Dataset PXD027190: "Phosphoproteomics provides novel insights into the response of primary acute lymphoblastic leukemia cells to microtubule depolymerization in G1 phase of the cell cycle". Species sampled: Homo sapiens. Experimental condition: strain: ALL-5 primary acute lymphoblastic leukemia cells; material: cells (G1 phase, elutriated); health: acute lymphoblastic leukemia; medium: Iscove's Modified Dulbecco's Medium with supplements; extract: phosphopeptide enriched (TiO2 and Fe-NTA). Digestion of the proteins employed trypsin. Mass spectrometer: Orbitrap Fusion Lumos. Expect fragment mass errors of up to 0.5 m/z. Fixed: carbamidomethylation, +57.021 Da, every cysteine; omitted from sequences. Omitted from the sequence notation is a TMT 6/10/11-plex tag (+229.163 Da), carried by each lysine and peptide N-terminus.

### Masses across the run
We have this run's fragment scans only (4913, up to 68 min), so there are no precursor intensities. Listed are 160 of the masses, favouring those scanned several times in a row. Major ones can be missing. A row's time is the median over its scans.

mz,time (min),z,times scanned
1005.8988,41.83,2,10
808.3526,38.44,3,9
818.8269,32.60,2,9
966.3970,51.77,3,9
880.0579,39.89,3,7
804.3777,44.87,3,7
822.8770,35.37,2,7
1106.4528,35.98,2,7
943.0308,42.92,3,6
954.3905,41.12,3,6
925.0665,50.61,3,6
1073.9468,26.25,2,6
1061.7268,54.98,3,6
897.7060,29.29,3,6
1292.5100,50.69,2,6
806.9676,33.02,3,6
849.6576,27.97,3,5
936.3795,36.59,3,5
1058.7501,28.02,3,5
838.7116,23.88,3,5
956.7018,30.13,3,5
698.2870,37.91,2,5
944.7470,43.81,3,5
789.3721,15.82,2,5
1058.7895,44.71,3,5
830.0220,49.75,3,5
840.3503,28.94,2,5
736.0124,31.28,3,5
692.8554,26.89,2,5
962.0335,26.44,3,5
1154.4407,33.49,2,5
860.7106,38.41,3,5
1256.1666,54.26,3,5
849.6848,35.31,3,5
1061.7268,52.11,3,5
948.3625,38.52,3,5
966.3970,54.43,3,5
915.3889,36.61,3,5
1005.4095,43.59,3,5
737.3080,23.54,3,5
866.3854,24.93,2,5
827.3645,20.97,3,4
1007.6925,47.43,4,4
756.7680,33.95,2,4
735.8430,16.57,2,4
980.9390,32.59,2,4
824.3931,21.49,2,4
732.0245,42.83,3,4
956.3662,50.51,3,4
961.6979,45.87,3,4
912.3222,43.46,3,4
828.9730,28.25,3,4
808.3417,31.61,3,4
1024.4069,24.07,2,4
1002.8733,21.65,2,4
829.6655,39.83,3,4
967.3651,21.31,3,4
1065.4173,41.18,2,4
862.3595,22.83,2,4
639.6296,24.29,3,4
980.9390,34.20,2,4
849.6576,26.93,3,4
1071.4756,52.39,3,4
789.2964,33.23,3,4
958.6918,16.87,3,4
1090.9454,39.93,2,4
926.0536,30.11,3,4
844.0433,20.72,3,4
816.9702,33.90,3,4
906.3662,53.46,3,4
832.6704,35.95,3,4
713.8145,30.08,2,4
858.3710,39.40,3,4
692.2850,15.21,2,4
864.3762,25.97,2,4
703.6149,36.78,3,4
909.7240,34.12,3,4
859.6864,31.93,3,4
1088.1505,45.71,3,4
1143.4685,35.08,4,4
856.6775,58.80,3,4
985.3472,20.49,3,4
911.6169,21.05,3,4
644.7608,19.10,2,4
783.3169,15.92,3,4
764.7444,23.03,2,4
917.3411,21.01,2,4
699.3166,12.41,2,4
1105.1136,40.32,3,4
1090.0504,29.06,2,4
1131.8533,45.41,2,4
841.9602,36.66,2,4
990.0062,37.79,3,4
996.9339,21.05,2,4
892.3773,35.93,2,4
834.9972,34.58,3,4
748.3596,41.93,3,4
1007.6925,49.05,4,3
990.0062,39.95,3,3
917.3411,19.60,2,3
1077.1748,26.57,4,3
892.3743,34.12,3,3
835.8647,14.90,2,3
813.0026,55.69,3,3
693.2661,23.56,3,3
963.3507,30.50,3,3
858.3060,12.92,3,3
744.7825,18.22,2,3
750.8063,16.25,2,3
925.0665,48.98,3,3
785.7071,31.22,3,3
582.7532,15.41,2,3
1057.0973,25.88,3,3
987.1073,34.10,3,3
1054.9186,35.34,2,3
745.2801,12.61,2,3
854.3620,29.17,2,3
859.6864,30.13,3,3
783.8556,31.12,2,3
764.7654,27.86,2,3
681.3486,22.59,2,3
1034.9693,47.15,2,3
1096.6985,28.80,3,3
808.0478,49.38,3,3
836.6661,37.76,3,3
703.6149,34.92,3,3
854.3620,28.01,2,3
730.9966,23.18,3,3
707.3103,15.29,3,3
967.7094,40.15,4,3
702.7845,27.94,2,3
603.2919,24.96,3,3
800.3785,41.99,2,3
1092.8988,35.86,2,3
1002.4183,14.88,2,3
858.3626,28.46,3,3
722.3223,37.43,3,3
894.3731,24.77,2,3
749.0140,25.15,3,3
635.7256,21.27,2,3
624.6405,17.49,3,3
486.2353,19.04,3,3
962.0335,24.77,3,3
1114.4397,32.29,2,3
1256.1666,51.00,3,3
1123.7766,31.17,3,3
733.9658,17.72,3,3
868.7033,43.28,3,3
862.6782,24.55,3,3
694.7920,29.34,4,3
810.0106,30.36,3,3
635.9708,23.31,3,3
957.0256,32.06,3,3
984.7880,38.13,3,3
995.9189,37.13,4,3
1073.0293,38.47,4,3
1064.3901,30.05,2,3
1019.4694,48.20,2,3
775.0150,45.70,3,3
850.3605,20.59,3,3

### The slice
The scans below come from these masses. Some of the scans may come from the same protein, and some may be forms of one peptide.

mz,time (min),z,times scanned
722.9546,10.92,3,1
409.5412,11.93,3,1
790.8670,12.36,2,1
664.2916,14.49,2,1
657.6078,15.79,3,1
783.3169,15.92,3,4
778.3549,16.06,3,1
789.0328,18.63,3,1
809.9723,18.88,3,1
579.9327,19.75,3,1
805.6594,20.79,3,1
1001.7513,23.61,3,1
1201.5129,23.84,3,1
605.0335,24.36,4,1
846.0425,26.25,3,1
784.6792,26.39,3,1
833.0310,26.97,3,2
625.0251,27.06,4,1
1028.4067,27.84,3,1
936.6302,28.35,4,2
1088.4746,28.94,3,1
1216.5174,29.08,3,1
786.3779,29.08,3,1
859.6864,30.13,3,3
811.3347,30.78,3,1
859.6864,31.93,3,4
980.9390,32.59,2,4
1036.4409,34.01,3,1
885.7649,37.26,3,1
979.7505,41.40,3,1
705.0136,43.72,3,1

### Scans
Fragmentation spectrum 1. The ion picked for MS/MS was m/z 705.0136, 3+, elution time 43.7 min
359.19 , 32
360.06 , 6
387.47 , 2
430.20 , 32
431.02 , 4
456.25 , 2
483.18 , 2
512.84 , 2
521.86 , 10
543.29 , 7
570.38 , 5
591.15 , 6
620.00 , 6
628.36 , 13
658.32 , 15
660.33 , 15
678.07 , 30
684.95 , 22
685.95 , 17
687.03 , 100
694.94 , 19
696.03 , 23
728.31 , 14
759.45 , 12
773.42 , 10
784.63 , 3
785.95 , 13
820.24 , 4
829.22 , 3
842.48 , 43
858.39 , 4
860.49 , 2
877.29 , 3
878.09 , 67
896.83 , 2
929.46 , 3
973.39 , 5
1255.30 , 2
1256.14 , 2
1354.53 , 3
Peak labels: y3 = 359.19, y3 isotope = 360.06, y4 = 430.20, y4 isotope = 431.02, b8-H3PO4++ = 521.86, y5 = 543.29, b9++ = 628.36, y6 = 658.32, b4 = 660.33, b10++ = 678.07, b11++ = 728.31, y7 = 759.45, b5 = 773.42, b12++ = 785.95, b14-H3PO4++ = 829.22, b13++ = 842.48, y8 = 858.39, b6 = 860.49, b15-H3PO4++ = 877.29, b14++ = 878.09, b7-H3PO4 = 929.46, y9 = 973.39, b10 = 1354.53
ID: DDSIISS(ph)LDVTDIAPSR 0.90; or DDSIIS(ph)SLDVTDIAPSR 0.10
From: DNA repair protein XRCC4 (XRCC4, Q13426)

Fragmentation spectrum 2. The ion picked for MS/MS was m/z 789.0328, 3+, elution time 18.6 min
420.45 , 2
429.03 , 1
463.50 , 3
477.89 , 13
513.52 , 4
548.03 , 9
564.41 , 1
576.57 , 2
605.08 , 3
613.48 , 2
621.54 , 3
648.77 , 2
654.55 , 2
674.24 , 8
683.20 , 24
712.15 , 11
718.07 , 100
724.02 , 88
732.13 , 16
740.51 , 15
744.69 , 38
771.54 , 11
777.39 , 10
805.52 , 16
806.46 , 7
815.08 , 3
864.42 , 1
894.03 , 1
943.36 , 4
Peak labels: b5++ = 420.45, y2 = 463.50, b6++ = 477.89, b7++ = 513.52, b8-H3PO4++ = 548.03, y3 = 564.41, b9-H3PO4++ = 576.57, b10-H3PO4++ = 605.08, b3 = 613.48, y4 = 621.54, b11-H3PO4++ = 648.77, b12-H3PO4++ = 732.13, y6 = 805.52, y6 isotope = 806.46
ID: VQRPEDAS(ph)GGSS(ph)PSGTSK 0.70; or VQRPEDASGGS(ph)S(ph)PSGTSK 0.15; or VQRPEDAS(ph)GGS(ph)SPSGTSK 0.05
From: Ena/VASP-like protein (EVL, Q9UI08)

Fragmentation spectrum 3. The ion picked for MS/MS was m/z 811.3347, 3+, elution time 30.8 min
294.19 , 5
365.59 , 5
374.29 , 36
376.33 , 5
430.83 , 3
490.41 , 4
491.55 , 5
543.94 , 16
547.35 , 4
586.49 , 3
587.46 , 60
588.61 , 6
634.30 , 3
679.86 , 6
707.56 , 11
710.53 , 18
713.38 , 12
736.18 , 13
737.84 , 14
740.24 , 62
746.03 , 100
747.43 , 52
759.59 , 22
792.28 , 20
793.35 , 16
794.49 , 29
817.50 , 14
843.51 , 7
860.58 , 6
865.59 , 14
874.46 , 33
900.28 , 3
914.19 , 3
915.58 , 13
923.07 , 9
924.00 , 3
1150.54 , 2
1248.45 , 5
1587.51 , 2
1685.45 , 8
Peak labels: y3++ = 294.19, y4++ = 374.29, y1 = 376.33, y5++ = 430.83, y2 = 490.41, y7++ = 543.94, b3 = 547.35, y3 = 587.46, y3 isotope = 588.61, b4 = 634.30, y10-H3PO4++ = 710.53, b10-H2O++ = 713.38, b11-H3PO4++ = 737.84, y4 = 747.43, y10++ = 759.59, b12-H3PO4++ = 794.49, b6-H3PO4 = 817.50, y5 = 860.58, b13-H3PO4++ = 874.46, y12++ = 900.28, b6 = 915.58, b14-H3PO4++ = 923.07, b9-H3PO4 = 1248.45
ID: SETSS(ph)NPS(ph)S(ph)PEICPNK 0.70; or SETS(ph)SNPS(ph)S(ph)PEICPNK 0.25
From: Rap1 GTPase-activating protein 2 (RAP1GAP2, Q684P5)

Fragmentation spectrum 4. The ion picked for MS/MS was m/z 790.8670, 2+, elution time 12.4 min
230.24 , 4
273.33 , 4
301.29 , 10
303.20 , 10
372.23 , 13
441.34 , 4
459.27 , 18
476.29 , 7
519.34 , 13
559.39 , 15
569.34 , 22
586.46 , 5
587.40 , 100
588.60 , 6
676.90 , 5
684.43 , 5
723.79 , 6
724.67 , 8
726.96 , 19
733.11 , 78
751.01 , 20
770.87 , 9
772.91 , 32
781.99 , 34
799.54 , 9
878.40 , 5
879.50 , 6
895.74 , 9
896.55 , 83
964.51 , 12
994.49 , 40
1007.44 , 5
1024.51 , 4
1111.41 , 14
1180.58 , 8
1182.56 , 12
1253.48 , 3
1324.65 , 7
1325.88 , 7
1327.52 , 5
Peak labels: a1 = 273.33, b1 = 301.29, y3 = 303.20, b2 = 372.23, b3-H2O = 441.34, b3 = 459.27, y5 = 519.34, a4 = 559.39, b4-H2O = 569.34, b4 = 587.40, b5 = 684.43, prec-H2O++ = 781.99, y8-H3PO4 = 799.54, b7-NH3 = 878.40, y8-H2O = 879.50, b7 = 895.74, y9-H3PO4 = 896.55, b8-H3PO4 = 964.51, y9 = 994.49, y10-H3PO4 = 1024.51, b10-H3PO4 = 1180.58, y12-H3PO4 = 1182.56
ID: AASQPPNS(ph)SEAGR 0.90; or AASQPPNSS(ph)EAGR 0.05
From: Ena/VASP-like protein (EVL, Q9UI08)

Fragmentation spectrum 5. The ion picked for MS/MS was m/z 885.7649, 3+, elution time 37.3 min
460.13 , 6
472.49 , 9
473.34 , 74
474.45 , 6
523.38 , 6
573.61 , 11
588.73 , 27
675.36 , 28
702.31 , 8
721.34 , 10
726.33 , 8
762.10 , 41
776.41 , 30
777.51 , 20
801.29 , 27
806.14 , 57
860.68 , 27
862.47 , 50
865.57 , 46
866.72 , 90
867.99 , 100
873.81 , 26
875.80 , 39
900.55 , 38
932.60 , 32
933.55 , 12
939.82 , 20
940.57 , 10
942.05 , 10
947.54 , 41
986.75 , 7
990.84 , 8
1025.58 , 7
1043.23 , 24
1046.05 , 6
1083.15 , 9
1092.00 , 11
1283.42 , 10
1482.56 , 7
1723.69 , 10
Peak labels: y2 = 473.34, y8++ = 523.38, y4 = 675.36, b4 = 702.31, b13-H3PO4++ = 721.34, b5 or y15-H3PO4++ = 801.29, b14++ = 806.14, b15++ = 862.47, y6 = 875.80, b6 = 900.55, y7 = 932.60, y7 isotope = 933.55, b18-H3PO4++ = 942.05, b17++ = 947.54, a8 = 986.75, b18++ = 990.84, b19-H2O++ = 1025.58, b20-H3PO4++ = 1043.23, b12 = 1482.56, b15 = 1723.69
ID: EDVEVVGGS(ph)DGEGAIGLSSDPK 0.99
From: Anaphase-promoting complex subunit CDC26 (CDC26, Q8NHZ8)

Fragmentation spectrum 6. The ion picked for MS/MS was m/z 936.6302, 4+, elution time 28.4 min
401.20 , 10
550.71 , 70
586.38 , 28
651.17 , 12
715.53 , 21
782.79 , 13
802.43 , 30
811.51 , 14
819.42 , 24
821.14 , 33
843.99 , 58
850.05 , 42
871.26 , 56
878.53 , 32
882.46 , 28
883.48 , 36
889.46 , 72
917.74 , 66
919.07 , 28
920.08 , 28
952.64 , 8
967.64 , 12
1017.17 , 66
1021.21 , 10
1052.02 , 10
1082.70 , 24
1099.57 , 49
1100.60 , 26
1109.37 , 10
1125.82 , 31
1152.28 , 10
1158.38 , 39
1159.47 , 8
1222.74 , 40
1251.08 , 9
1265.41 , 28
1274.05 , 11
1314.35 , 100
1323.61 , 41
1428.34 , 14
Peak labels: y3 = 401.20, y5 = 586.38, y6 or b5-H3PO4 = 715.53, y7 = 802.43, y8 = 889.46, b14++ = 967.64, b15++ = 1017.17, y10 = 1099.57, y10 isotope = 1100.60, y23-H3PO4++ = 1222.74, b21-H3PO4++ = 1274.05, y12 = 1323.61, b23++ = 1428.34
ID: ES(ph)ESALM(ox)EDRDESEVSDEGGS(ph)PISSEGQEPR 0.15; or ESESALM(ox)EDRDES(ph)EVSDEGGS(ph)PISSEGQEPR 0.10; or ESES(ph)ALM(ox)EDRDESEVSDEGGS(ph)PISSEGQEPR 0.10; or ES(ph)ESALM(ox)EDRDESEVS(ph)DEGGSPISSEGQEPR 0.10; or anything else 0.55
From: Cyclin-G-associated kinase (GAK, O14976), if the peptide is right

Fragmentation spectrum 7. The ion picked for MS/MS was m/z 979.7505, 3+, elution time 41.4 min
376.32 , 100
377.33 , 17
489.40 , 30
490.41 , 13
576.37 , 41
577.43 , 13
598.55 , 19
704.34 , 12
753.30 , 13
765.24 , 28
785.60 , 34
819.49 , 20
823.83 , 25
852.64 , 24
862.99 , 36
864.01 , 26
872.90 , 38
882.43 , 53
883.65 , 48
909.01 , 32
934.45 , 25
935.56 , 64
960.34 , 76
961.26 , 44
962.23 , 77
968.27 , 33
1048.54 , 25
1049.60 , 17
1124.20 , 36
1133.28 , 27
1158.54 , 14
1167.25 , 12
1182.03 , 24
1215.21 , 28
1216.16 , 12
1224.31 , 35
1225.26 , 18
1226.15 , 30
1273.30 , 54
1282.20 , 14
Peak labels: y1 = 376.32, y1 isotope = 377.33, y2 = 489.40, y2 isotope = 490.41, y3 = 576.37, y3 isotope = 577.43, y8++ = 598.55, y4 = 704.34, b5-H3PO4 = 753.30, y5 = 819.49, b12-H2O++ = 862.99, b6-H3PO4 = 882.43, y6 = 934.45, y7 = 1048.54, y7 isotope = 1049.60
ID: LSS(ph)S(ph)SEPYEEDEFNDDQSIK 0.20; or LS(ph)S(ph)SSEPYEEDEFNDDQSIK 0.20; or LS(ph)SS(ph)SEPYEEDEFNDDQSIK 0.20; or LSS(ph)SS(ph)EPYEEDEFNDDQSIK 0.10; or anything else 0.30
From: SWI/SNF-related matrix-associated actin-dependent regulator of chromatin subfamily A containing DEAD/H box 1 (SMARCAD1, Q9H4L7), if the peptide is right

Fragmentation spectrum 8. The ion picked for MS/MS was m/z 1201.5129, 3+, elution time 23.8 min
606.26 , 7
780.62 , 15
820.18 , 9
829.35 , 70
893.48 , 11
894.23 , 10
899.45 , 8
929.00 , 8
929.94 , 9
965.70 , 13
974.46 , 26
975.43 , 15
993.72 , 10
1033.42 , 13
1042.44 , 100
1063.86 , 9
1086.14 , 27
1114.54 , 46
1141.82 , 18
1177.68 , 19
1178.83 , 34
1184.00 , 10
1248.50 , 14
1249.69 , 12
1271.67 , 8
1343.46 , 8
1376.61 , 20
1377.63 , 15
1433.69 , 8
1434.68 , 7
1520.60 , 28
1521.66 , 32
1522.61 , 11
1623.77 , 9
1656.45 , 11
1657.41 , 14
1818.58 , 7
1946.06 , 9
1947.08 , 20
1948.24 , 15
Peak labels: y6 = 606.26, y15++ or y8 = 780.62, y17++ = 893.48, b7 = 899.45, y18++ = 929.00, y10 = 974.46, y10 isotope = 975.43, y19++ = 993.72, b9 = 1177.68, b10 = 1248.50, b10 isotope = 1249.69, y13 = 1343.46, b12 = 1376.61, b12 isotope = 1377.63, b13 = 1433.69, b13 isotope = 1434.68, b14 = 1520.60, b14 isotope = 1521.66, y16 = 1656.45, y16 isotope = 1657.41, b18 = 1947.08, b18 isotope = 1948.24
ID: QPGSTAQYDAGAGSPEAEPTDSDS(ph)PPSSSADASR 0.75; or QPGSTAQYDAGAGSPEAEPTDS(ph)DSPPSSSADASR 0.05; or anything else 0.20
From: Cyclin-G-associated kinase (GAK, O14976)

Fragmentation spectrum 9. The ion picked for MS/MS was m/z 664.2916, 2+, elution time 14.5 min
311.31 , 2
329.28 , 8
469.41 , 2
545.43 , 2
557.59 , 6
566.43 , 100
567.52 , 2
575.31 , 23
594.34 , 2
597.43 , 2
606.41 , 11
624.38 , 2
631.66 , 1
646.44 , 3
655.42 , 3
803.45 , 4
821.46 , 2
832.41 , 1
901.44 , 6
Peak labels: y3 = 329.28, b3-H3PO4 = 469.41, b4-H3PO4 = 597.43, prec-H2O++ = 655.42, b5 = 832.41, b6-H3PO4 = 901.44
ID: LGS(ph)QHS(ph)PGR 0.90
From: Abl interactor 1 (ABI1, Q8IZP0)

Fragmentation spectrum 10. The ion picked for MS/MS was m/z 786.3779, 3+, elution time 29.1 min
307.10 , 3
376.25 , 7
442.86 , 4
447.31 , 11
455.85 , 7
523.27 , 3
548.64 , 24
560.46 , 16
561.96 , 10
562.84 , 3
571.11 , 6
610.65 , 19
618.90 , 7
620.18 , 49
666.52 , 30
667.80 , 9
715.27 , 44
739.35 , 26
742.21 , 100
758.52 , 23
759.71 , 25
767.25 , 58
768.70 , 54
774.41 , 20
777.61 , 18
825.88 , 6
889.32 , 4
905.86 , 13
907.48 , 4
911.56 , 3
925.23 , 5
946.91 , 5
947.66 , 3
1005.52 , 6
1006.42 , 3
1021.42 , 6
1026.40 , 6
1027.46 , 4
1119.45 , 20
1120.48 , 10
Peak labels: y1 = 376.25, y2 = 447.31, b3-H3PO4 = 523.27, b8++ = 560.46, y9++ = 620.18, b10++ = 666.52, b11-H3PO4++ or y10-H2O++ = 667.80, y5 = 758.52, y13++ = 825.88, b14++ = 905.86, b15-H2O++ = 946.91, b7 = 1005.52, b7 isotope = 1006.42, b8-H3PO4 = 1021.42, y7 = 1026.40, y7 isotope = 1027.46, b8 = 1119.45, b8 isotope = 1120.48
ID: S(ph)HSSPSLNPDTS(ph)PITAK 0.40; or SHSS(ph)PSLNPDTS(ph)PITAK 0.40; or SHS(ph)SPSLNPDTS(ph)PITAK 0.15
From: PH and SEC7 domain-containing protein 3 (PSD3, Q9NYI0)

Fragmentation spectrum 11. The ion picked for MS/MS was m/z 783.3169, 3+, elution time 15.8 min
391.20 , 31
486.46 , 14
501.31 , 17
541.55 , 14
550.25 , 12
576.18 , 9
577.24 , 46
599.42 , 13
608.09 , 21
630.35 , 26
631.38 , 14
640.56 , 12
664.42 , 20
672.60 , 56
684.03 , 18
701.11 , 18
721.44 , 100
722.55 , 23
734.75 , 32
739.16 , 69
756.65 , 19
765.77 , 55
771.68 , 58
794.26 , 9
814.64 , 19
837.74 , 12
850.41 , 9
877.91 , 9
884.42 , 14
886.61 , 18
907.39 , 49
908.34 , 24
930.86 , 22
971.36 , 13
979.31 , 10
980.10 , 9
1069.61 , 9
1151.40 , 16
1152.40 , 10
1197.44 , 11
Peak labels: y3 = 391.20, b3 = 501.31, y11++ = 576.18, y5 = 577.24, b9++ = 599.42, b10-H3PO4++ = 608.09, b4 = 630.35, b4 isotope = 631.38, y12++ = 640.56, y6 = 664.42, b11-H3PO4++ = 672.60, y13++ = 684.03, b12-H3PO4++ = 701.11, b11++ or y7 = 721.44, b13-H3PO4++ = 765.77, b13++ = 814.64, y8 = 850.41, b7-H3PO4 = 884.42, b15++ = 886.61, y9 = 907.39, y9 isotope = 908.34, b17-H3PO4++ = 930.86, b17++ = 979.31, b8 = 1069.61, y11 = 1151.40, y11 isotope = 1152.40, b9 = 1197.44
ID: GDVEGS(ph)QSQDEGEGSGESER 0.90; or GDVEGSQS(ph)QDEGEGSGESER 0.10
From: Structural maintenance of chromosomes protein 3 (SMC3, Q9UQE7)

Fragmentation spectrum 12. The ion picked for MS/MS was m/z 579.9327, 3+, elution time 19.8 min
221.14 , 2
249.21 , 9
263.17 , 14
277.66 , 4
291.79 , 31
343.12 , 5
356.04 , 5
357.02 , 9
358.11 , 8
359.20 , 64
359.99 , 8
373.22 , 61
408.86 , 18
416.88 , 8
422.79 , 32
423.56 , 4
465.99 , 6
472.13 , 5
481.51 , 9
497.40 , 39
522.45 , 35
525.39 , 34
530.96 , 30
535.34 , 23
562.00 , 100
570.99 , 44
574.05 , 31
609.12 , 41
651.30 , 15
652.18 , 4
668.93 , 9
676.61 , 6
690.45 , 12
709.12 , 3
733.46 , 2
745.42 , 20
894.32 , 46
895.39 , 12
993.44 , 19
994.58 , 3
Peak labels: b3++ = 263.17, b4++ = 291.79, y3 = 359.20, b5++ = 373.22, b6++ = 422.79, y7++ or a3 = 497.40, y4 = 522.45, b3 = 525.39, b7-H2O++ = 535.34, prec-H2O+++ = 574.05, b8++ = 609.12, y5 = 651.30, y5 isotope = 652.18, b9++ = 690.45, b5 = 745.42, y6 = 894.32, y6 isotope = 895.39, y7 = 993.44, y7 isotope = 994.58
ID: TGHGYVY(ph)EYPSR 0.99
From: Enhancer of filamentation 1 (NEDD9, Q14511)

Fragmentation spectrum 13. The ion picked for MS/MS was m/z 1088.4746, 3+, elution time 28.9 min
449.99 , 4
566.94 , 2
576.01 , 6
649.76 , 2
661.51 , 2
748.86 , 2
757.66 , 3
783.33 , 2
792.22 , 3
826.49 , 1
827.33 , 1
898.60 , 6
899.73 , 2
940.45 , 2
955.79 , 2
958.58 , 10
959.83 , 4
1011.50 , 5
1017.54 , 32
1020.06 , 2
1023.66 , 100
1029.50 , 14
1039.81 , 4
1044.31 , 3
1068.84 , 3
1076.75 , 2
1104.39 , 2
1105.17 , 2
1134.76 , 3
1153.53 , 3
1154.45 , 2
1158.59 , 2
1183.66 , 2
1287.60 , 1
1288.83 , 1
Peak labels: b6++ = 449.99, b8++ = 576.01, b11++ = 757.66, b6 = 898.60, b6 isotope = 899.73, y10 = 958.58, y11-H2O = 1011.50, b7-H2O = 1017.54, y11 = 1029.50, b16-H3PO4++ = 1068.84, b17-H3PO4++ = 1104.39, y21-H3PO4++ = 1134.76
ID: RVIGQDHDFSES(ph)S(ph)EEEAPAEASSGALR 0.40; or RVIGQDHDFS(ph)ESS(ph)EEEAPAEASSGALR 0.30; or RVIGQDHDFS(ph)ES(ph)SEEEAPAEASSGALR 0.25
From: Isoform 6 of Nuclear autoantigen Sp-100 (SP100, P23497-6) (or a close relative)

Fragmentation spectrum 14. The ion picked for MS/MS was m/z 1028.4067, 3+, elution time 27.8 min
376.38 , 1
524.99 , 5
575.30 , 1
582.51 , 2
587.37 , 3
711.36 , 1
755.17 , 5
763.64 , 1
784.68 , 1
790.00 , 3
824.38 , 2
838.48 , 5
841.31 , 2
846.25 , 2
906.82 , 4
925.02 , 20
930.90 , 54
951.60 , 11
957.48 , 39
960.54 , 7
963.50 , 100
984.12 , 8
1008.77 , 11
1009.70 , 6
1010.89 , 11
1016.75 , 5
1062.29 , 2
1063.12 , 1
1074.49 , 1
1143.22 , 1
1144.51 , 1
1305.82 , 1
Peak labels: y7++ = 524.99, b3 = 587.37, y11++ = 755.17, y12++ = 838.48, b13-H2O++ = 951.60, b6 = 960.54, b7 = 1074.49
ID: ELDEEDNS(ph)S(ph)S(ph)SEEDRESTAQK 0.40; or ELDEEDNS(ph)S(ph)SS(ph)EEDRESTAQK 0.25; or ELDEEDNSS(ph)S(ph)S(ph)EEDRESTAQK 0.15; or ELDEEDNS(ph)SS(ph)S(ph)EEDRESTAQK 0.05; or anything else 0.15
From: Formin-binding protein 4 (FNBP4, Q8N3X1)

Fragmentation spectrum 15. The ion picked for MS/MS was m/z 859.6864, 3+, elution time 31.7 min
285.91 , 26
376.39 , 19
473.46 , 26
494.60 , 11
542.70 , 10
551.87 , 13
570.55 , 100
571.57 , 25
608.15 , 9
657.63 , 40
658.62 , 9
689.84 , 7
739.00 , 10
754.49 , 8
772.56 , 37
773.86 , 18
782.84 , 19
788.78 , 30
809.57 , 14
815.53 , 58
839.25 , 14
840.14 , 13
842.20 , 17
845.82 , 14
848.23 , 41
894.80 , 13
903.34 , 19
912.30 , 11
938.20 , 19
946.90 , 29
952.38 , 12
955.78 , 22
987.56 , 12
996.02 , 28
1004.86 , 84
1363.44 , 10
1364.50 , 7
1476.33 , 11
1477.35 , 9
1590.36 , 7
Peak labels: y3++ = 285.91, y1 = 376.39, y2 = 473.46, y7++ = 494.60, y3 = 570.55, y3 isotope = 571.57, y9++ = 608.15, y4 = 657.63, y4 isotope = 658.62, b10-H3PO4++ = 689.84, b10++ = 739.00, y5-H2O = 754.49, y5 = 772.56, b12++ = 839.25, b13++ = 903.34, b14-H3PO4++ = 912.30, b15-H3PO4++ = 955.78, y7 = 987.56, b9 = 1363.44, b9 isotope = 1364.50
ID: SAS(ph)S(ph)DTS(ph)EELNSQDSPPK 0.30; or S(ph)ASS(ph)DTS(ph)EELNSQDSPPK 0.15; or S(ph)AS(ph)SDTS(ph)EELNSQDSPPK 0.10; or SASS(ph)DT(ph)S(ph)EELNSQDSPPK 0.10; or anything else 0.35
From: Na(+)/H(+) exchange regulatory cofactor NHE-RF1 (NHERF1, O14745), if the peptide is right

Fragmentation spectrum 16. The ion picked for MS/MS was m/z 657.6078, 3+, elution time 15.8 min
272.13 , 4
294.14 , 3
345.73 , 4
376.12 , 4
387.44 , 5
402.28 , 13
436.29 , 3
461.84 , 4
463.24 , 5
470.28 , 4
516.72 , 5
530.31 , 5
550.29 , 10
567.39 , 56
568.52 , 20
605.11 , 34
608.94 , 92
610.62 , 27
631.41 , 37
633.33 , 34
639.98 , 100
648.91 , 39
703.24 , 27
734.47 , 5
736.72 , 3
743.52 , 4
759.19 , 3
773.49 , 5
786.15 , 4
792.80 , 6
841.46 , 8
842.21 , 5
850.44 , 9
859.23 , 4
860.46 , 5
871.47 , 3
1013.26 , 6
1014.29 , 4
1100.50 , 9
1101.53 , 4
Peak labels: y2 = 272.13, y7-H3PO4++ = 387.44, b2 = 402.28, y7++ = 436.29, y4 = 470.28, b3 = 530.31, y5-NH3 = 550.29, y5 = 567.39, y5 isotope = 568.52, b8-H2O++ or b8-NH3++ = 610.62, b9++ = 703.24, y6 = 734.47, y7-H3PO4 = 773.49, b12-H2O++ = 841.46, b5 or b12++ = 850.44, y8-H3PO4 = 860.46, y7 = 871.47, b7 = 1100.50, b7 isotope = 1101.53
ID: GDQCCYSHS(ph)PPTPR 0.99
From: tRNA (guanine(26)-N(2))-dimethyltransferase (TRMT1, Q9NXH9)

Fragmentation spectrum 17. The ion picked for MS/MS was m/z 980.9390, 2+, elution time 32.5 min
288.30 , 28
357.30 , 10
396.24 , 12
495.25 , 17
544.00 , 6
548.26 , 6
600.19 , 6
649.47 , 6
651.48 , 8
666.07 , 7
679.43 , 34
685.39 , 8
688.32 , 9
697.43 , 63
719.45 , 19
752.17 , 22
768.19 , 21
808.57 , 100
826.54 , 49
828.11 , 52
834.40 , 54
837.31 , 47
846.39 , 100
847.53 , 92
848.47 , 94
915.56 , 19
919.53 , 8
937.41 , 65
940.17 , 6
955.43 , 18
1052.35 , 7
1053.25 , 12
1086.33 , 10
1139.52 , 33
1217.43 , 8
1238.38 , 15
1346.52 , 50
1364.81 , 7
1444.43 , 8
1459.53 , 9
Peak labels: none made
ID: no reliable match

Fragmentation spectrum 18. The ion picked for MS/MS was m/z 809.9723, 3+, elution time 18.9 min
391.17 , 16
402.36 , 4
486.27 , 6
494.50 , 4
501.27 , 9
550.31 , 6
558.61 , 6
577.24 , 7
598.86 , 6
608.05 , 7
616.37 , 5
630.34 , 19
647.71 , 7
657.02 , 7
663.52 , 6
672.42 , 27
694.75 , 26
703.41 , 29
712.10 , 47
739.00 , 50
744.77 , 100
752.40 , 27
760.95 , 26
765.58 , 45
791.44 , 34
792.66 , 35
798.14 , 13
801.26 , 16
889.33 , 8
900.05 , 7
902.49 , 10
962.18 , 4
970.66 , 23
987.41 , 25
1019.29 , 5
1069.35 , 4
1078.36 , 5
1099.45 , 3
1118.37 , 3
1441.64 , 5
Compared with scan 11, the neutral mass is about 79.97 Da heavier. Recurring here: scan 11's b3, b4, b8, y3 and y5. Shifted by that mass, divided by the ion's charge: scan 11's b17++ to 1019.29, y9 to 987.41, y11++ to 616.37.
Peak labels: y3 = 391.17, b2 = 402.36, b8-H3PO4++ = 486.27, b3 = 501.27, y10++ = 558.61, y5 = 577.24, y11++ = 616.37, b4 = 630.34, b10-H2O++ = 647.71, b10++ = 657.02, b11-H3PO4++ = 672.42, y7-H3PO4 = 703.41, b11-H2O++ = 712.10, b13-H3PO4++ = 765.58, y7 = 801.26, y9-H3PO4 = 889.33, y16++ = 900.05, b7 = 902.49, b17-H3PO4++ = 970.66, y9 = 987.41, b17++ = 1019.29, b8 = 1069.35, b19-H3PO4++ = 1078.36, b9-H3PO4 = 1099.45, b19-H2O++ = 1118.37, b11 = 1441.64
ID: GDVEGSQS(ph)QDEGEGS(ph)GESER 0.65; or GDVEGS(ph)QSQDEGEGS(ph)GESER 0.30
From: Structural maintenance of chromosomes protein 3 (SMC3, Q9UQE7)

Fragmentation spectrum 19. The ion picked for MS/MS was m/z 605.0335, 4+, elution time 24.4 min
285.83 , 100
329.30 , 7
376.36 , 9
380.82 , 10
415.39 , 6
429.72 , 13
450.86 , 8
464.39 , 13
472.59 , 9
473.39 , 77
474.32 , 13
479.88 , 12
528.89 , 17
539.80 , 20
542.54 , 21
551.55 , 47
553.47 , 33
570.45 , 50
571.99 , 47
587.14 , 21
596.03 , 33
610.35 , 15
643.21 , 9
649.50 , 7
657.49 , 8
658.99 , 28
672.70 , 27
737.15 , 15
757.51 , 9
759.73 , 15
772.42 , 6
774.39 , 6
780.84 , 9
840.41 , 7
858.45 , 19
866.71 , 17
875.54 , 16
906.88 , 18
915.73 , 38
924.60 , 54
Peak labels: y3++ = 285.83, y4++ = 329.30, y1 = 376.36, y6++ = 450.86, y2 = 473.39, y2 isotope = 474.32, y8++ = 551.55, b9-H3PO4++ = 553.47, y3 = 570.45, y4 = 657.49, b10++ = 658.99, y10++ = 672.70, y11++ = 737.15, b5 = 757.51, b12++ = 759.73, y5 = 772.42, b13-H3PO4++ = 774.39, y12++ = 780.84, b6-H2O = 840.41, b6 = 858.45, b15-H3PO4++ = 875.54, b15-H2O++ = 915.73, b15++ = 924.60
ID: SAS(ph)SDTSEELNSQDSPPK 0.40; or SASS(ph)DTSEELNSQDSPPK 0.35; or S(ph)ASSDTSEELNSQDSPPK 0.20
From: Na(+)/H(+) exchange regulatory cofactor NHE-RF1 (NHERF1, O14745)

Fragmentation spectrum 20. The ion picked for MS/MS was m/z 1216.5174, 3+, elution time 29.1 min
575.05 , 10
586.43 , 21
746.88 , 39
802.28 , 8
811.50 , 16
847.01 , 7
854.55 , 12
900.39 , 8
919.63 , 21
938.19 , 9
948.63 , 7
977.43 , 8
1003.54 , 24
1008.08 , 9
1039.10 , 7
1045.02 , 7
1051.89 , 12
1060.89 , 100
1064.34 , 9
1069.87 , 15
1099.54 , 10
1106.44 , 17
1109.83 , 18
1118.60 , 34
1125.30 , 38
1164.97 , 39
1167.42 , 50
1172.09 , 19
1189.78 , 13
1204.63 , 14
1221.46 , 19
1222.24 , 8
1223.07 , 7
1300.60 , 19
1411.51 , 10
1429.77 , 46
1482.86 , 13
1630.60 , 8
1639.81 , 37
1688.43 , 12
Peak labels: b3 = 575.05, y5 = 586.43, b11++ = 746.88, y7 = 802.28, b12++ = 811.50, b14++ = 919.63, b7 = 977.43, b16-H3PO4++ = 1003.54, b17-H3PO4++ = 1060.89, y20-NH3++ or y20-H2O++ = 1069.87, y10 = 1099.54, b8 = 1106.44, b17++ = 1109.83, b18-H3PO4++ = 1125.30, y22-H3PO4++ = 1164.97, b9 = 1221.46, y13 = 1300.60, y14-H2O = 1411.51, y14 = 1429.77, b26-H3PO4++ = 1482.86, b29-H3PO4++ = 1639.81, b30-H3PO4++ or b29++ = 1688.43
ID: ESESALMEDRDESEVS(ph)DEGGSPISSEGQEPR 0.80; or ESESALMEDRDES(ph)EVSDEGGSPISSEGQEPR 0.15; or ESESALMEDRDESEVSDEGGS(ph)PISSEGQEPR 0.05
From: Cyclin-G-associated kinase (GAK, O14976)

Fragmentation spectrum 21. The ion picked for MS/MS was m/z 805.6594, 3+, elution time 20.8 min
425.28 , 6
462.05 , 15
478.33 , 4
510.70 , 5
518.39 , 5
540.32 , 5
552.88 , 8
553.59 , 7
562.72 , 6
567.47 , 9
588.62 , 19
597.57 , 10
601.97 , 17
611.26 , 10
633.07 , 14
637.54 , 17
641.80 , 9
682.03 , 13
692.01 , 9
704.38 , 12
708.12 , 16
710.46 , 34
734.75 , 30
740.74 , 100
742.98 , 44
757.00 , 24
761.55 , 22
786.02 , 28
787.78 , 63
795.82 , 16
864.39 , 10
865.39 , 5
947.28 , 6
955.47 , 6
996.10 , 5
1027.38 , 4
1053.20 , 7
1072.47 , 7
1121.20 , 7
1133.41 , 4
Peak labels: y3 = 425.28, b6-H3PO4++ = 462.05, b6++ = 510.70, b7-H3PO4++ = 518.39, y4 = 540.32, y9++ = 562.72, b7++ = 567.47, b9-H3PO4++ = 597.57, y5 = 611.26, b10-H3PO4++ or y11-H2O++ = 633.07, b9-H2O++ = 637.54, y11++ = 641.80, b10++ = 682.03, a4 = 710.46, b15-H3PO4++ = 947.28, y8-H3PO4 = 955.47, b15++ = 996.10, b17++ = 1121.20, b7 = 1133.41
ID: HQQDS(ph)DLSAACS(ph)DADLHR 0.90; or HQQDS(ph)DLS(ph)AACSDADLHR 0.10
From: Ubiquitin carboxyl-terminal hydrolase 42 (USP42, Q9H9J4)

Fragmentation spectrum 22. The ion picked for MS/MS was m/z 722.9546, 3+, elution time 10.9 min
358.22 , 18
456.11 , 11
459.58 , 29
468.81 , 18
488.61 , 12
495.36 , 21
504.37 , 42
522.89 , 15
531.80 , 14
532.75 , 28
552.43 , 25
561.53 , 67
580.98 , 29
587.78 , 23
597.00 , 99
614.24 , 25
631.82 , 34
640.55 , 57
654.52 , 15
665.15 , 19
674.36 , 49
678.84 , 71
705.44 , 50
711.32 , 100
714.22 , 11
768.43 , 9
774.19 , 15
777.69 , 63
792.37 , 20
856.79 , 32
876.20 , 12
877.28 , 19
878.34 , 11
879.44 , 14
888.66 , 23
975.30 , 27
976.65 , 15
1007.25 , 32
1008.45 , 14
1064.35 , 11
Peak labels: y4-H3PO4 = 358.22, y4 = 456.11, b10++ = 504.37, y12-H3PO4++ = 531.80, b11++ = 532.75, y11++ or b12-H2O++ = 552.43, b12++ = 561.53, y12++ = 580.98, b13-H2O++ = 587.78, b13++ = 597.00, y6 = 614.24, b14++ = 640.55, y16++ or b16-H2O++ = 768.43, y7 = 774.19, b16++ = 777.69, b7 = 792.37, b18++ = 856.79, b8 = 879.44, y9 = 975.30, b11 = 1064.35
ID: SGGSGGCSGAGGASNCGTGS(ph)GR 0.95; or SGGSGGCSGAGGASNCGT(ph)GSGR 0.05
From: Signal peptidase complex subunit 2 (SPCS2, Q15005)

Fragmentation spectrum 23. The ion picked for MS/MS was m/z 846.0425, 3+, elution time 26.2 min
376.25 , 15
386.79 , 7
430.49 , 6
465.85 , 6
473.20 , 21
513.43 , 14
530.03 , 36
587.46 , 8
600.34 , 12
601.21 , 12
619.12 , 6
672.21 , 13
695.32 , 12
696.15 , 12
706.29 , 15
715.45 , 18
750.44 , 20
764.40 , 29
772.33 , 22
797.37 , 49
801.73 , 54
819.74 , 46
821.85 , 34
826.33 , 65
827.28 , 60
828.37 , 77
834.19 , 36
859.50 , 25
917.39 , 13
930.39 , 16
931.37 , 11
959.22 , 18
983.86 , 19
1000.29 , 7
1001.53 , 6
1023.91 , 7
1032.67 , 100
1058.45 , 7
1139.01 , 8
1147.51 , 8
Peak labels: y1 = 376.25, y5++ = 386.79, y6++ = 430.49, y7++ = 465.85, y2 = 513.43, y9++ = 530.03, y10++ = 587.46, y3 = 600.34, y12++ = 695.32, b4-H3PO4 = 706.29, y4 = 715.45, y5 = 772.33, b14-H3PO4++ = 834.19, y6 = 859.50, b5 = 917.39, y7 = 930.39, y7 isotope = 931.37, b6-H2O = 1000.29, y9 = 1058.45, b7 = 1147.51
ID: S(ph)YEDLTESEDGAASGDSHK 0.85; or SY(ph)EDLTESEDGAASGDSHK 0.15
From: Vacuolar fusion protein MON1 homolog A (MON1A, Q86VX9)

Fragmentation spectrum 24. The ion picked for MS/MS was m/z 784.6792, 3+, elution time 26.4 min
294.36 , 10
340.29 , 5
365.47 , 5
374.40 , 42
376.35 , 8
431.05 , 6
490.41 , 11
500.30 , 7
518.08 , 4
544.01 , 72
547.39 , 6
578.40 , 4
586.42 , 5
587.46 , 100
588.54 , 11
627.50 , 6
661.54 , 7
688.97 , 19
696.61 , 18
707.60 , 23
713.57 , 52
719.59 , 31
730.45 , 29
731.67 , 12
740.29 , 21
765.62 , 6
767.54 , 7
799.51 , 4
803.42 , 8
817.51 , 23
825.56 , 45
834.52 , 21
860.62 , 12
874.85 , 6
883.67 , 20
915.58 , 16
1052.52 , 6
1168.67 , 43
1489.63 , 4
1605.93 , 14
Peak labels: y3++ = 294.36, y4++ = 374.40, y1 = 376.35, y5++ = 431.05, y2 = 490.41, y7++ = 544.01, b3 = 547.39, y8-H3PO4++ = 578.40, y3 = 587.46, y3 isotope = 588.54, y8++ = 627.50, y10++ = 719.59, y4-NH3 = 730.45, y11-H2O++ = 767.54, b12++ = 803.42, b6-H3PO4 = 817.51, b13-H3PO4++ = 834.52, y5 = 860.62, b13++ = 883.67, b6 = 915.58
ID: SETS(ph)SNPSS(ph)PEICPNK 0.50; or SETSS(ph)NPSS(ph)PEICPNK 0.25; or SETS(ph)SNPS(ph)SPEICPNK 0.05; or S(ph)ETSSNPSS(ph)PEICPNK 0.05
From: Rap1 GTPase-activating protein 2 (RAP1GAP2, Q684P5)

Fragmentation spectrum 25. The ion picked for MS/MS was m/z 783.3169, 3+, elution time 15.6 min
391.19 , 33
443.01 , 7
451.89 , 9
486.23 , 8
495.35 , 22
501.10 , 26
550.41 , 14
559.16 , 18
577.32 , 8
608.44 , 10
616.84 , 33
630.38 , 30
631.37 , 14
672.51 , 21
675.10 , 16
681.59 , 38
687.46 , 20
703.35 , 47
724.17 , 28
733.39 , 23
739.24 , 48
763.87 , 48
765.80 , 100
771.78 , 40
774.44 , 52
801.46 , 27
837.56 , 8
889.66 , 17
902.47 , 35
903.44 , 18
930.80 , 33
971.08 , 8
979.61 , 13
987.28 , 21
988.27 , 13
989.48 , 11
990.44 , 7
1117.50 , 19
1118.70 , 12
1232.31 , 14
Same precursor as scan 11 and at about the same time. A modification may sit on another residue here, which would move the fragments between the two sites. Recurring here: that scan's b3, b4, b17++, y3 and y5.
Peak labels: y3 = 391.19, b7++ = 451.89, b8++ = 495.35, b3 = 501.10, y5 = 577.32, b4 = 630.38, b4 isotope = 631.37, b11-H2O++ = 672.51, y13-H3PO4++ = 675.10, b11++ = 681.59, b5 = 687.46, y7-H3PO4 = 703.35, y13++ = 724.17, b6 or b13++ = 774.44, y7 = 801.46, b15-H3PO4++ = 837.56, b7 = 902.47, b7 isotope = 903.44, b17++ = 979.61, y9 = 987.28, y9 isotope = 988.27, b9 = 1117.50
ID: GDVEGSQSQDEGEGS(ph)GESER 0.95
From: Structural maintenance of chromosomes protein 3 (SMC3, Q9UQE7)

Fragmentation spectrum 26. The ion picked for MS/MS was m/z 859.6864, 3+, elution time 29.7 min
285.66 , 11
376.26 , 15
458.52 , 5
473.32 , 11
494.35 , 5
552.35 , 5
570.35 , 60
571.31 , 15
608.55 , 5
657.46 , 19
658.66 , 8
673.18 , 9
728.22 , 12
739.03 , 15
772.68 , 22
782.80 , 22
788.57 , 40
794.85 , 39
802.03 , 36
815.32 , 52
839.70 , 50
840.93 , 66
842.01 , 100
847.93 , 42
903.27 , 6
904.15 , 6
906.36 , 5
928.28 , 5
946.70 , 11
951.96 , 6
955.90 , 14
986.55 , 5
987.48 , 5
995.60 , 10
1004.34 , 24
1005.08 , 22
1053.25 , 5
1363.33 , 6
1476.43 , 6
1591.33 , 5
Peak labels: y3++ = 285.66, y1 = 376.26, y2 = 473.32, y7++ = 494.35, y3-H2O = 552.35, y3 = 570.35, y3 isotope = 571.31, y4 = 657.46, b9-H2O++ = 673.18, y11-H2O++ or y11-NH3++ = 728.22, b10++ = 739.03, b12++ = 839.70, b13++ = 903.27, y14++ = 928.28, b14-H2O++ = 951.96, b15-H2O++ = 995.60, b15++ or b16-H3PO4++ = 1004.34, b9 = 1363.33, b10 = 1476.43
ID: SAS(ph)S(ph)DTS(ph)EELNSQDSPPK 0.20; or SASS(ph)DT(ph)S(ph)EELNSQDSPPK 0.15; or SAS(ph)SDT(ph)S(ph)EELNSQDSPPK 0.10; or SAS(ph)S(ph)DT(ph)SEELNSQDSPPK 0.10; or anything else 0.45
From: Na(+)/H(+) exchange regulatory cofactor NHE-RF1 (NHERF1, O14745), if the peptide is right

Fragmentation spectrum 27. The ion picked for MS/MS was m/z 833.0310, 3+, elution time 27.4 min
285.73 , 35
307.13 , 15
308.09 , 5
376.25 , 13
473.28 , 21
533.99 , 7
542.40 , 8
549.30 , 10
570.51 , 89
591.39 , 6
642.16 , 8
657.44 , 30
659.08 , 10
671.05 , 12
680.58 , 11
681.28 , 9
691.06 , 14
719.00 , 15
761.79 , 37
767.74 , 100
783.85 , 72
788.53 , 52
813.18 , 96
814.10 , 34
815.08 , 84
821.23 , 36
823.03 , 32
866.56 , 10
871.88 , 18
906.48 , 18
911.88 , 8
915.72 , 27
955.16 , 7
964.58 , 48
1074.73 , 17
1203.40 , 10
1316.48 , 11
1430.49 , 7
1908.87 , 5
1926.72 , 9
Peak labels: y3++ = 285.73, y1 = 376.25, y2 = 473.28, y8-H3PO4++ = 542.40, y3 = 570.51, y8++ = 591.39, b4 = 642.16, y4 = 657.44, b10++ = 659.08, b14-H3PO4++ = 871.88, b14-H2O++ = 911.88, b15-H3PO4++ = 915.72, b15-H2O++ = 955.16, b15++ = 964.58, b9 = 1203.40, b10 = 1316.48, b11 = 1430.49, b16-H3PO4 = 1926.72
ID: SASS(ph)DTSEELNS(ph)QDSPPK 0.30; or SAS(ph)SDTSEELNS(ph)QDSPPK 0.30; or S(ph)ASSDTSEELNS(ph)QDSPPK 0.15; or SASSDTS(ph)EELNS(ph)QDSPPK 0.10
From: Na(+)/H(+) exchange regulatory cofactor NHE-RF1 (NHERF1, O14745)

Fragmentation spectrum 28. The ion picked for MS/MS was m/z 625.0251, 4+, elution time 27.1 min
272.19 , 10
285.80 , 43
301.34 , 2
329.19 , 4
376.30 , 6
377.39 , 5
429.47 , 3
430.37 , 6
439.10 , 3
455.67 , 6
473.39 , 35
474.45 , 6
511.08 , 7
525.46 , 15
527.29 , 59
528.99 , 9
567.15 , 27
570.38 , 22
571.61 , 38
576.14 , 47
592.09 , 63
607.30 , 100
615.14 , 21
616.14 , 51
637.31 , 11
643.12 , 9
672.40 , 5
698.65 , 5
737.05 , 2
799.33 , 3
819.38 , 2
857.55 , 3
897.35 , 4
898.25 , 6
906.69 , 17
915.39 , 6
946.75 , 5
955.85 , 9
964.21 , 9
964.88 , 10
Peak labels: y3++ = 285.80, y4++ = 329.19, y1 = 376.30, y2 = 473.39, y2 isotope = 474.45, a3 = 527.29, b8-H3PO4++ = 528.99, y3 = 570.38, y10++ = 672.40, y11++ = 737.05, b12++ = 799.33, b15-H3PO4++ = 915.39, b15-H2O++ or b15-NH3++ = 955.85, b16-H3PO4++ or b15++ = 964.21
ID: SAS(ph)SDTS(ph)EELNSQDSPPK 0.15; or SASS(ph)DTS(ph)EELNSQDSPPK 0.15; or S(ph)ASSDTS(ph)EELNSQDSPPK 0.10; or SAS(ph)S(ph)DTSEELNSQDSPPK 0.10; or anything else 0.50
From: Na(+)/H(+) exchange regulatory cofactor NHE-RF1 (NHERF1, O14745), if the peptide is right

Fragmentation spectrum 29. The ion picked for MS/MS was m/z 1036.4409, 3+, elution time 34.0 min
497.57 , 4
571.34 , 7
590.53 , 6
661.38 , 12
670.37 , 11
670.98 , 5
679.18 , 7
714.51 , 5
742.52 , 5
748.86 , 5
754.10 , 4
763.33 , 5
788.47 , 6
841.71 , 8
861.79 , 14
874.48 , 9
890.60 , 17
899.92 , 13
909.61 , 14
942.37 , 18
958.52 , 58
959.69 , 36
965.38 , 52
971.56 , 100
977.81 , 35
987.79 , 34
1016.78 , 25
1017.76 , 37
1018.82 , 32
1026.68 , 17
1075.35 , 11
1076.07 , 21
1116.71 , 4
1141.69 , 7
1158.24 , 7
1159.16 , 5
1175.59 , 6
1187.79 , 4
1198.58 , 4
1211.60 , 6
Peak labels: b8++ = 571.34, y6 = 590.53, y7 = 661.38, b10-H3PO4++ = 670.37, b5 = 742.52, y10 = 958.52, y10 isotope = 959.69, b16-H3PO4++ = 1026.68, b16++ or b17-H3PO4++ = 1075.35, b8 = 1141.69
ID: VIGQDHDFS(ph)ESS(ph)EEEAPAEASSGALR 0.35; or VIGQDHDFSES(ph)S(ph)EEEAPAEASSGALR 0.30; or VIGQDHDFS(ph)ES(ph)SEEEAPAEASSGALR 0.25
From: Isoform 6 of Nuclear autoantigen Sp-100 (SP100, P23497-6) (or a close relative)

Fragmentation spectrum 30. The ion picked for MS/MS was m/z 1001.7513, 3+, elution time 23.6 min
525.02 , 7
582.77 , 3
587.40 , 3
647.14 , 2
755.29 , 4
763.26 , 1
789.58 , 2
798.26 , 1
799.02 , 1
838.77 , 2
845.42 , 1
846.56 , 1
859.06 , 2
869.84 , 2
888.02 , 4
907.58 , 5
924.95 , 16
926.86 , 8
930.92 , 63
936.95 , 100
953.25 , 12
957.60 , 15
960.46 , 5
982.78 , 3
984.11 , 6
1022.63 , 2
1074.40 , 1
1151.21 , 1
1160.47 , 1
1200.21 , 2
Peak labels: y7++ = 525.02, b3 = 587.40, y11++ = 755.29, b6 = 960.46
ID: ELDEEDNS(ph)S(ph)SSEEDRESTAQK 0.20; or ELDEEDNSS(ph)S(ph)SEEDRESTAQK 0.20; or ELDEEDNS(ph)SS(ph)SEEDRESTAQK 0.15; or ELDEEDNSS(ph)SS(ph)EEDRESTAQK 0.15; or anything else 0.30
From: Formin-binding protein 4 (FNBP4, Q8N3X1), if the peptide is right

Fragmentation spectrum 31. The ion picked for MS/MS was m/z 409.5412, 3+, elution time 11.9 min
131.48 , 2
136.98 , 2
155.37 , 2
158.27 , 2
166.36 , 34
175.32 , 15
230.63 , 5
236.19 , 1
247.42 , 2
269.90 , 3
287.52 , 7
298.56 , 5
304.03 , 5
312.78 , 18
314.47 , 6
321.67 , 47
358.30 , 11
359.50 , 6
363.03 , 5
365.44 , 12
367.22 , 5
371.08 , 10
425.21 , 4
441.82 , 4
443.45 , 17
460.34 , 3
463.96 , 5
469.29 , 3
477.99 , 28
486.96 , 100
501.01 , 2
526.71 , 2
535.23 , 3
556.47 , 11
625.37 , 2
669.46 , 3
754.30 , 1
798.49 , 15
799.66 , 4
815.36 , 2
Peak labels: y2++ = 166.36, y1 = 175.32, y4++ = 287.52, y5-H3PO4++ = 321.67, b1 = 358.30, y5++ = 371.08, y3-NH3 = 443.45, y3 = 460.34, b2-H2O = 469.29, b6-H3PO4++ = 477.99, b3-H3PO4 or y4-NH3 = 556.47, b4-H3PO4 = 669.46, b5-H3PO4 = 798.49, b5-H3PO4 isotope = 799.66
ID: QES(ph)LERR 0.99
From: Ena/VASP-like protein (EVL, Q9UI08)

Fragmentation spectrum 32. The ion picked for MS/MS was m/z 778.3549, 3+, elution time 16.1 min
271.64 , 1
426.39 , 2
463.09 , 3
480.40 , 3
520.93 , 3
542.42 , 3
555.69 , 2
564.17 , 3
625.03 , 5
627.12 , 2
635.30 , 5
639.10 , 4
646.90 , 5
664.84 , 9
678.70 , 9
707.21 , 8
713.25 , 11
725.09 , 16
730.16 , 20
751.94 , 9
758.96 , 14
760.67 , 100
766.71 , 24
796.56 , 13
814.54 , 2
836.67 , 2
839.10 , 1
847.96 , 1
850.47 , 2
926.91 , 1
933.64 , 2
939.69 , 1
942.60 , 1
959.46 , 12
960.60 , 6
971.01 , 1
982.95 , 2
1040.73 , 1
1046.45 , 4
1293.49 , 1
Peak labels: b3-H3PO4++ = 271.64, y5 = 463.09, y10++ = 480.40, b8++ = 520.93, y6 = 564.17, b11-H2O++ = 678.70, y10 = 959.46, y10 isotope = 960.60, y11 = 1046.45, y13 = 1293.49
ID: RSS(ph)GATGNSCSPLNATSGSGR 0.40; or RS(ph)SGATGNSCSPLNATSGSGR 0.35; or RSSGAT(ph)GNSCSPLNATSGSGR 0.05; or anything else 0.20
From: Spindle and centriole-associated protein 1 (SPICE1, Q8N0Z3), if the peptide is right

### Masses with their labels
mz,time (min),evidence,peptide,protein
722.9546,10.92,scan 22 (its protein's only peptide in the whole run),SGGSGGCSGAGGASNCGTGS(ph)GR (site uncertain),SPCS2 (rests on one peptide)
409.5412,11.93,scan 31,QES(ph)LERR,EVL
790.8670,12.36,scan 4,AASQPPNS(ph)SEAGR (site uncertain),EVL
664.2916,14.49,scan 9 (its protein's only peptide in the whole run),LGS(ph)QHS(ph)PGR,ABI1 (rests on one peptide)
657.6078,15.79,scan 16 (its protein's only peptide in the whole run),GDQCCYSHS(ph)PPTPR,TRMT1 (rests on one peptide)
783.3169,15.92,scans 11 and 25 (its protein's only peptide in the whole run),GDVEGSQSQDEGEGS(ph)GESER,SMC3 (rests on one peptide)
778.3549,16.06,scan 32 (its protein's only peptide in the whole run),RSS(ph)GATGNSCSPLNATSGSGR (only a guess),"SPICE1, if the peptide is right (rests on one peptide)"
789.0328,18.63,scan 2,VQRPEDAS(ph)GGSS(ph)PSGTSK (site uncertain),EVL
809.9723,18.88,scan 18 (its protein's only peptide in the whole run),GDVEGSQS(ph)QDEGEGS(ph)GESER (site uncertain),SMC3 (rests on one peptide)
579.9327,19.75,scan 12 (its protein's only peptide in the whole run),TGHGYVY(ph)EYPSR,NEDD9 (rests on one peptide)
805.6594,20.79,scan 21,HQQDS(ph)DLSAACS(ph)DADLHR (site uncertain),USP42
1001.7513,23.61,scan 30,ELDEEDNS(ph)S(ph)SSEEDRESTAQK (only a guess),"FNBP4, if the peptide is right"
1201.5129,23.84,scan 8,QPGSTAQYDAGAGSPEAEPTDSDS(ph)PPSSSADASR (site uncertain),GAK
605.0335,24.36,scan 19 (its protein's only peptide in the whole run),SAS(ph)SDTSEELNSQDSPPK (site uncertain),NHERF1 (rests on one peptide)
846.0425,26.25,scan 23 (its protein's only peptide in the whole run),S(ph)YEDLTESEDGAASGDSHK (site uncertain),MON1A (rests on one peptide)
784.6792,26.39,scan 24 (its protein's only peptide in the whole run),SETS(ph)SNPSS(ph)PEICPNK (site uncertain),RAP1GAP2 (rests on one peptide)
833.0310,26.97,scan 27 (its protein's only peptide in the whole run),SASS(ph)DTSEELNS(ph)QDSPPK (site uncertain),NHERF1 (rests on one peptide)
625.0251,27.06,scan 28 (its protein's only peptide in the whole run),SAS(ph)SDTS(ph)EELNSQDSPPK (only a guess),"NHERF1, if the peptide is right (rests on one peptide)"
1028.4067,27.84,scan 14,ELDEEDNS(ph)S(ph)S(ph)SEEDRESTAQK (site uncertain),FNBP4
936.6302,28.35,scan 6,ES(ph)ESALM(ox)EDRDESEVSDEGGS(ph)PISSEGQEPR (only a guess),"GAK, if the peptide is right"
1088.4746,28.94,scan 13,RVIGQDHDFSES(ph)S(ph)EEEAPAEASSGALR (site uncertain),SP100 (or a close relative)
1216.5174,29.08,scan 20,ESESALMEDRDESEVS(ph)DEGGSPISSEGQEPR (site uncertain),GAK
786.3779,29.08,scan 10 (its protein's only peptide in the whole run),S(ph)HSSPSLNPDTS(ph)PITAK (site uncertain),PSD3 (rests on one peptide)
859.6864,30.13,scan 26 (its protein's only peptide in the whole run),SAS(ph)S(ph)DTS(ph)EELNSQDSPPK (only a guess),"NHERF1, if the peptide is right (rests on one peptide)"
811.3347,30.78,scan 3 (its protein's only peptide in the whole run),SETSS(ph)NPS(ph)S(ph)PEICPNK (site uncertain),RAP1GAP2 (rests on one peptide)
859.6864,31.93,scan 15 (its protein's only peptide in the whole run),SAS(ph)S(ph)DTS(ph)EELNSQDSPPK (only a guess),"NHERF1, if the peptide is right (rests on one peptide)"
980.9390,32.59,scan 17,unlabelled,-
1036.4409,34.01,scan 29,VIGQDHDFS(ph)ESS(ph)EEEAPAEASSGALR (site uncertain),SP100 (or a close relative)
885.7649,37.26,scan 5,EDVEVVGGS(ph)DGEGAIGLSSDPK,CDC26
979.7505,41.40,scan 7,LSS(ph)S(ph)SEPYEEDEFNDDQSIK (only a guess),"SMARCAD1, if the peptide is right"
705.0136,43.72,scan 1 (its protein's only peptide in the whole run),DDSIISS(ph)LDVTDIAPSR (site uncertain),XRCC4 (rests on one peptide)

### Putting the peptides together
- Scans 2, 4 and 31: 3 peptides of Ena/VASP-like protein (EVL, Q9UI08). These scans cover residues 150-156, 235-252 and 311-323 of its 416 residues.
- Scans 8 and 20: 2 peptides of Cyclin-G-associated kinase (GAK, O14976). These scans cover residues 757-790 and 814-844 of its 1311 residues. Scan 6 may belong here too.
- Scans 13 and 29: 2 peptides of Isoform 6 of Nuclear autoantigen Sp-100 (SP100, P23497-6). These scans cover residues 373-399 of its 452 residues. Each could also come from a close relative.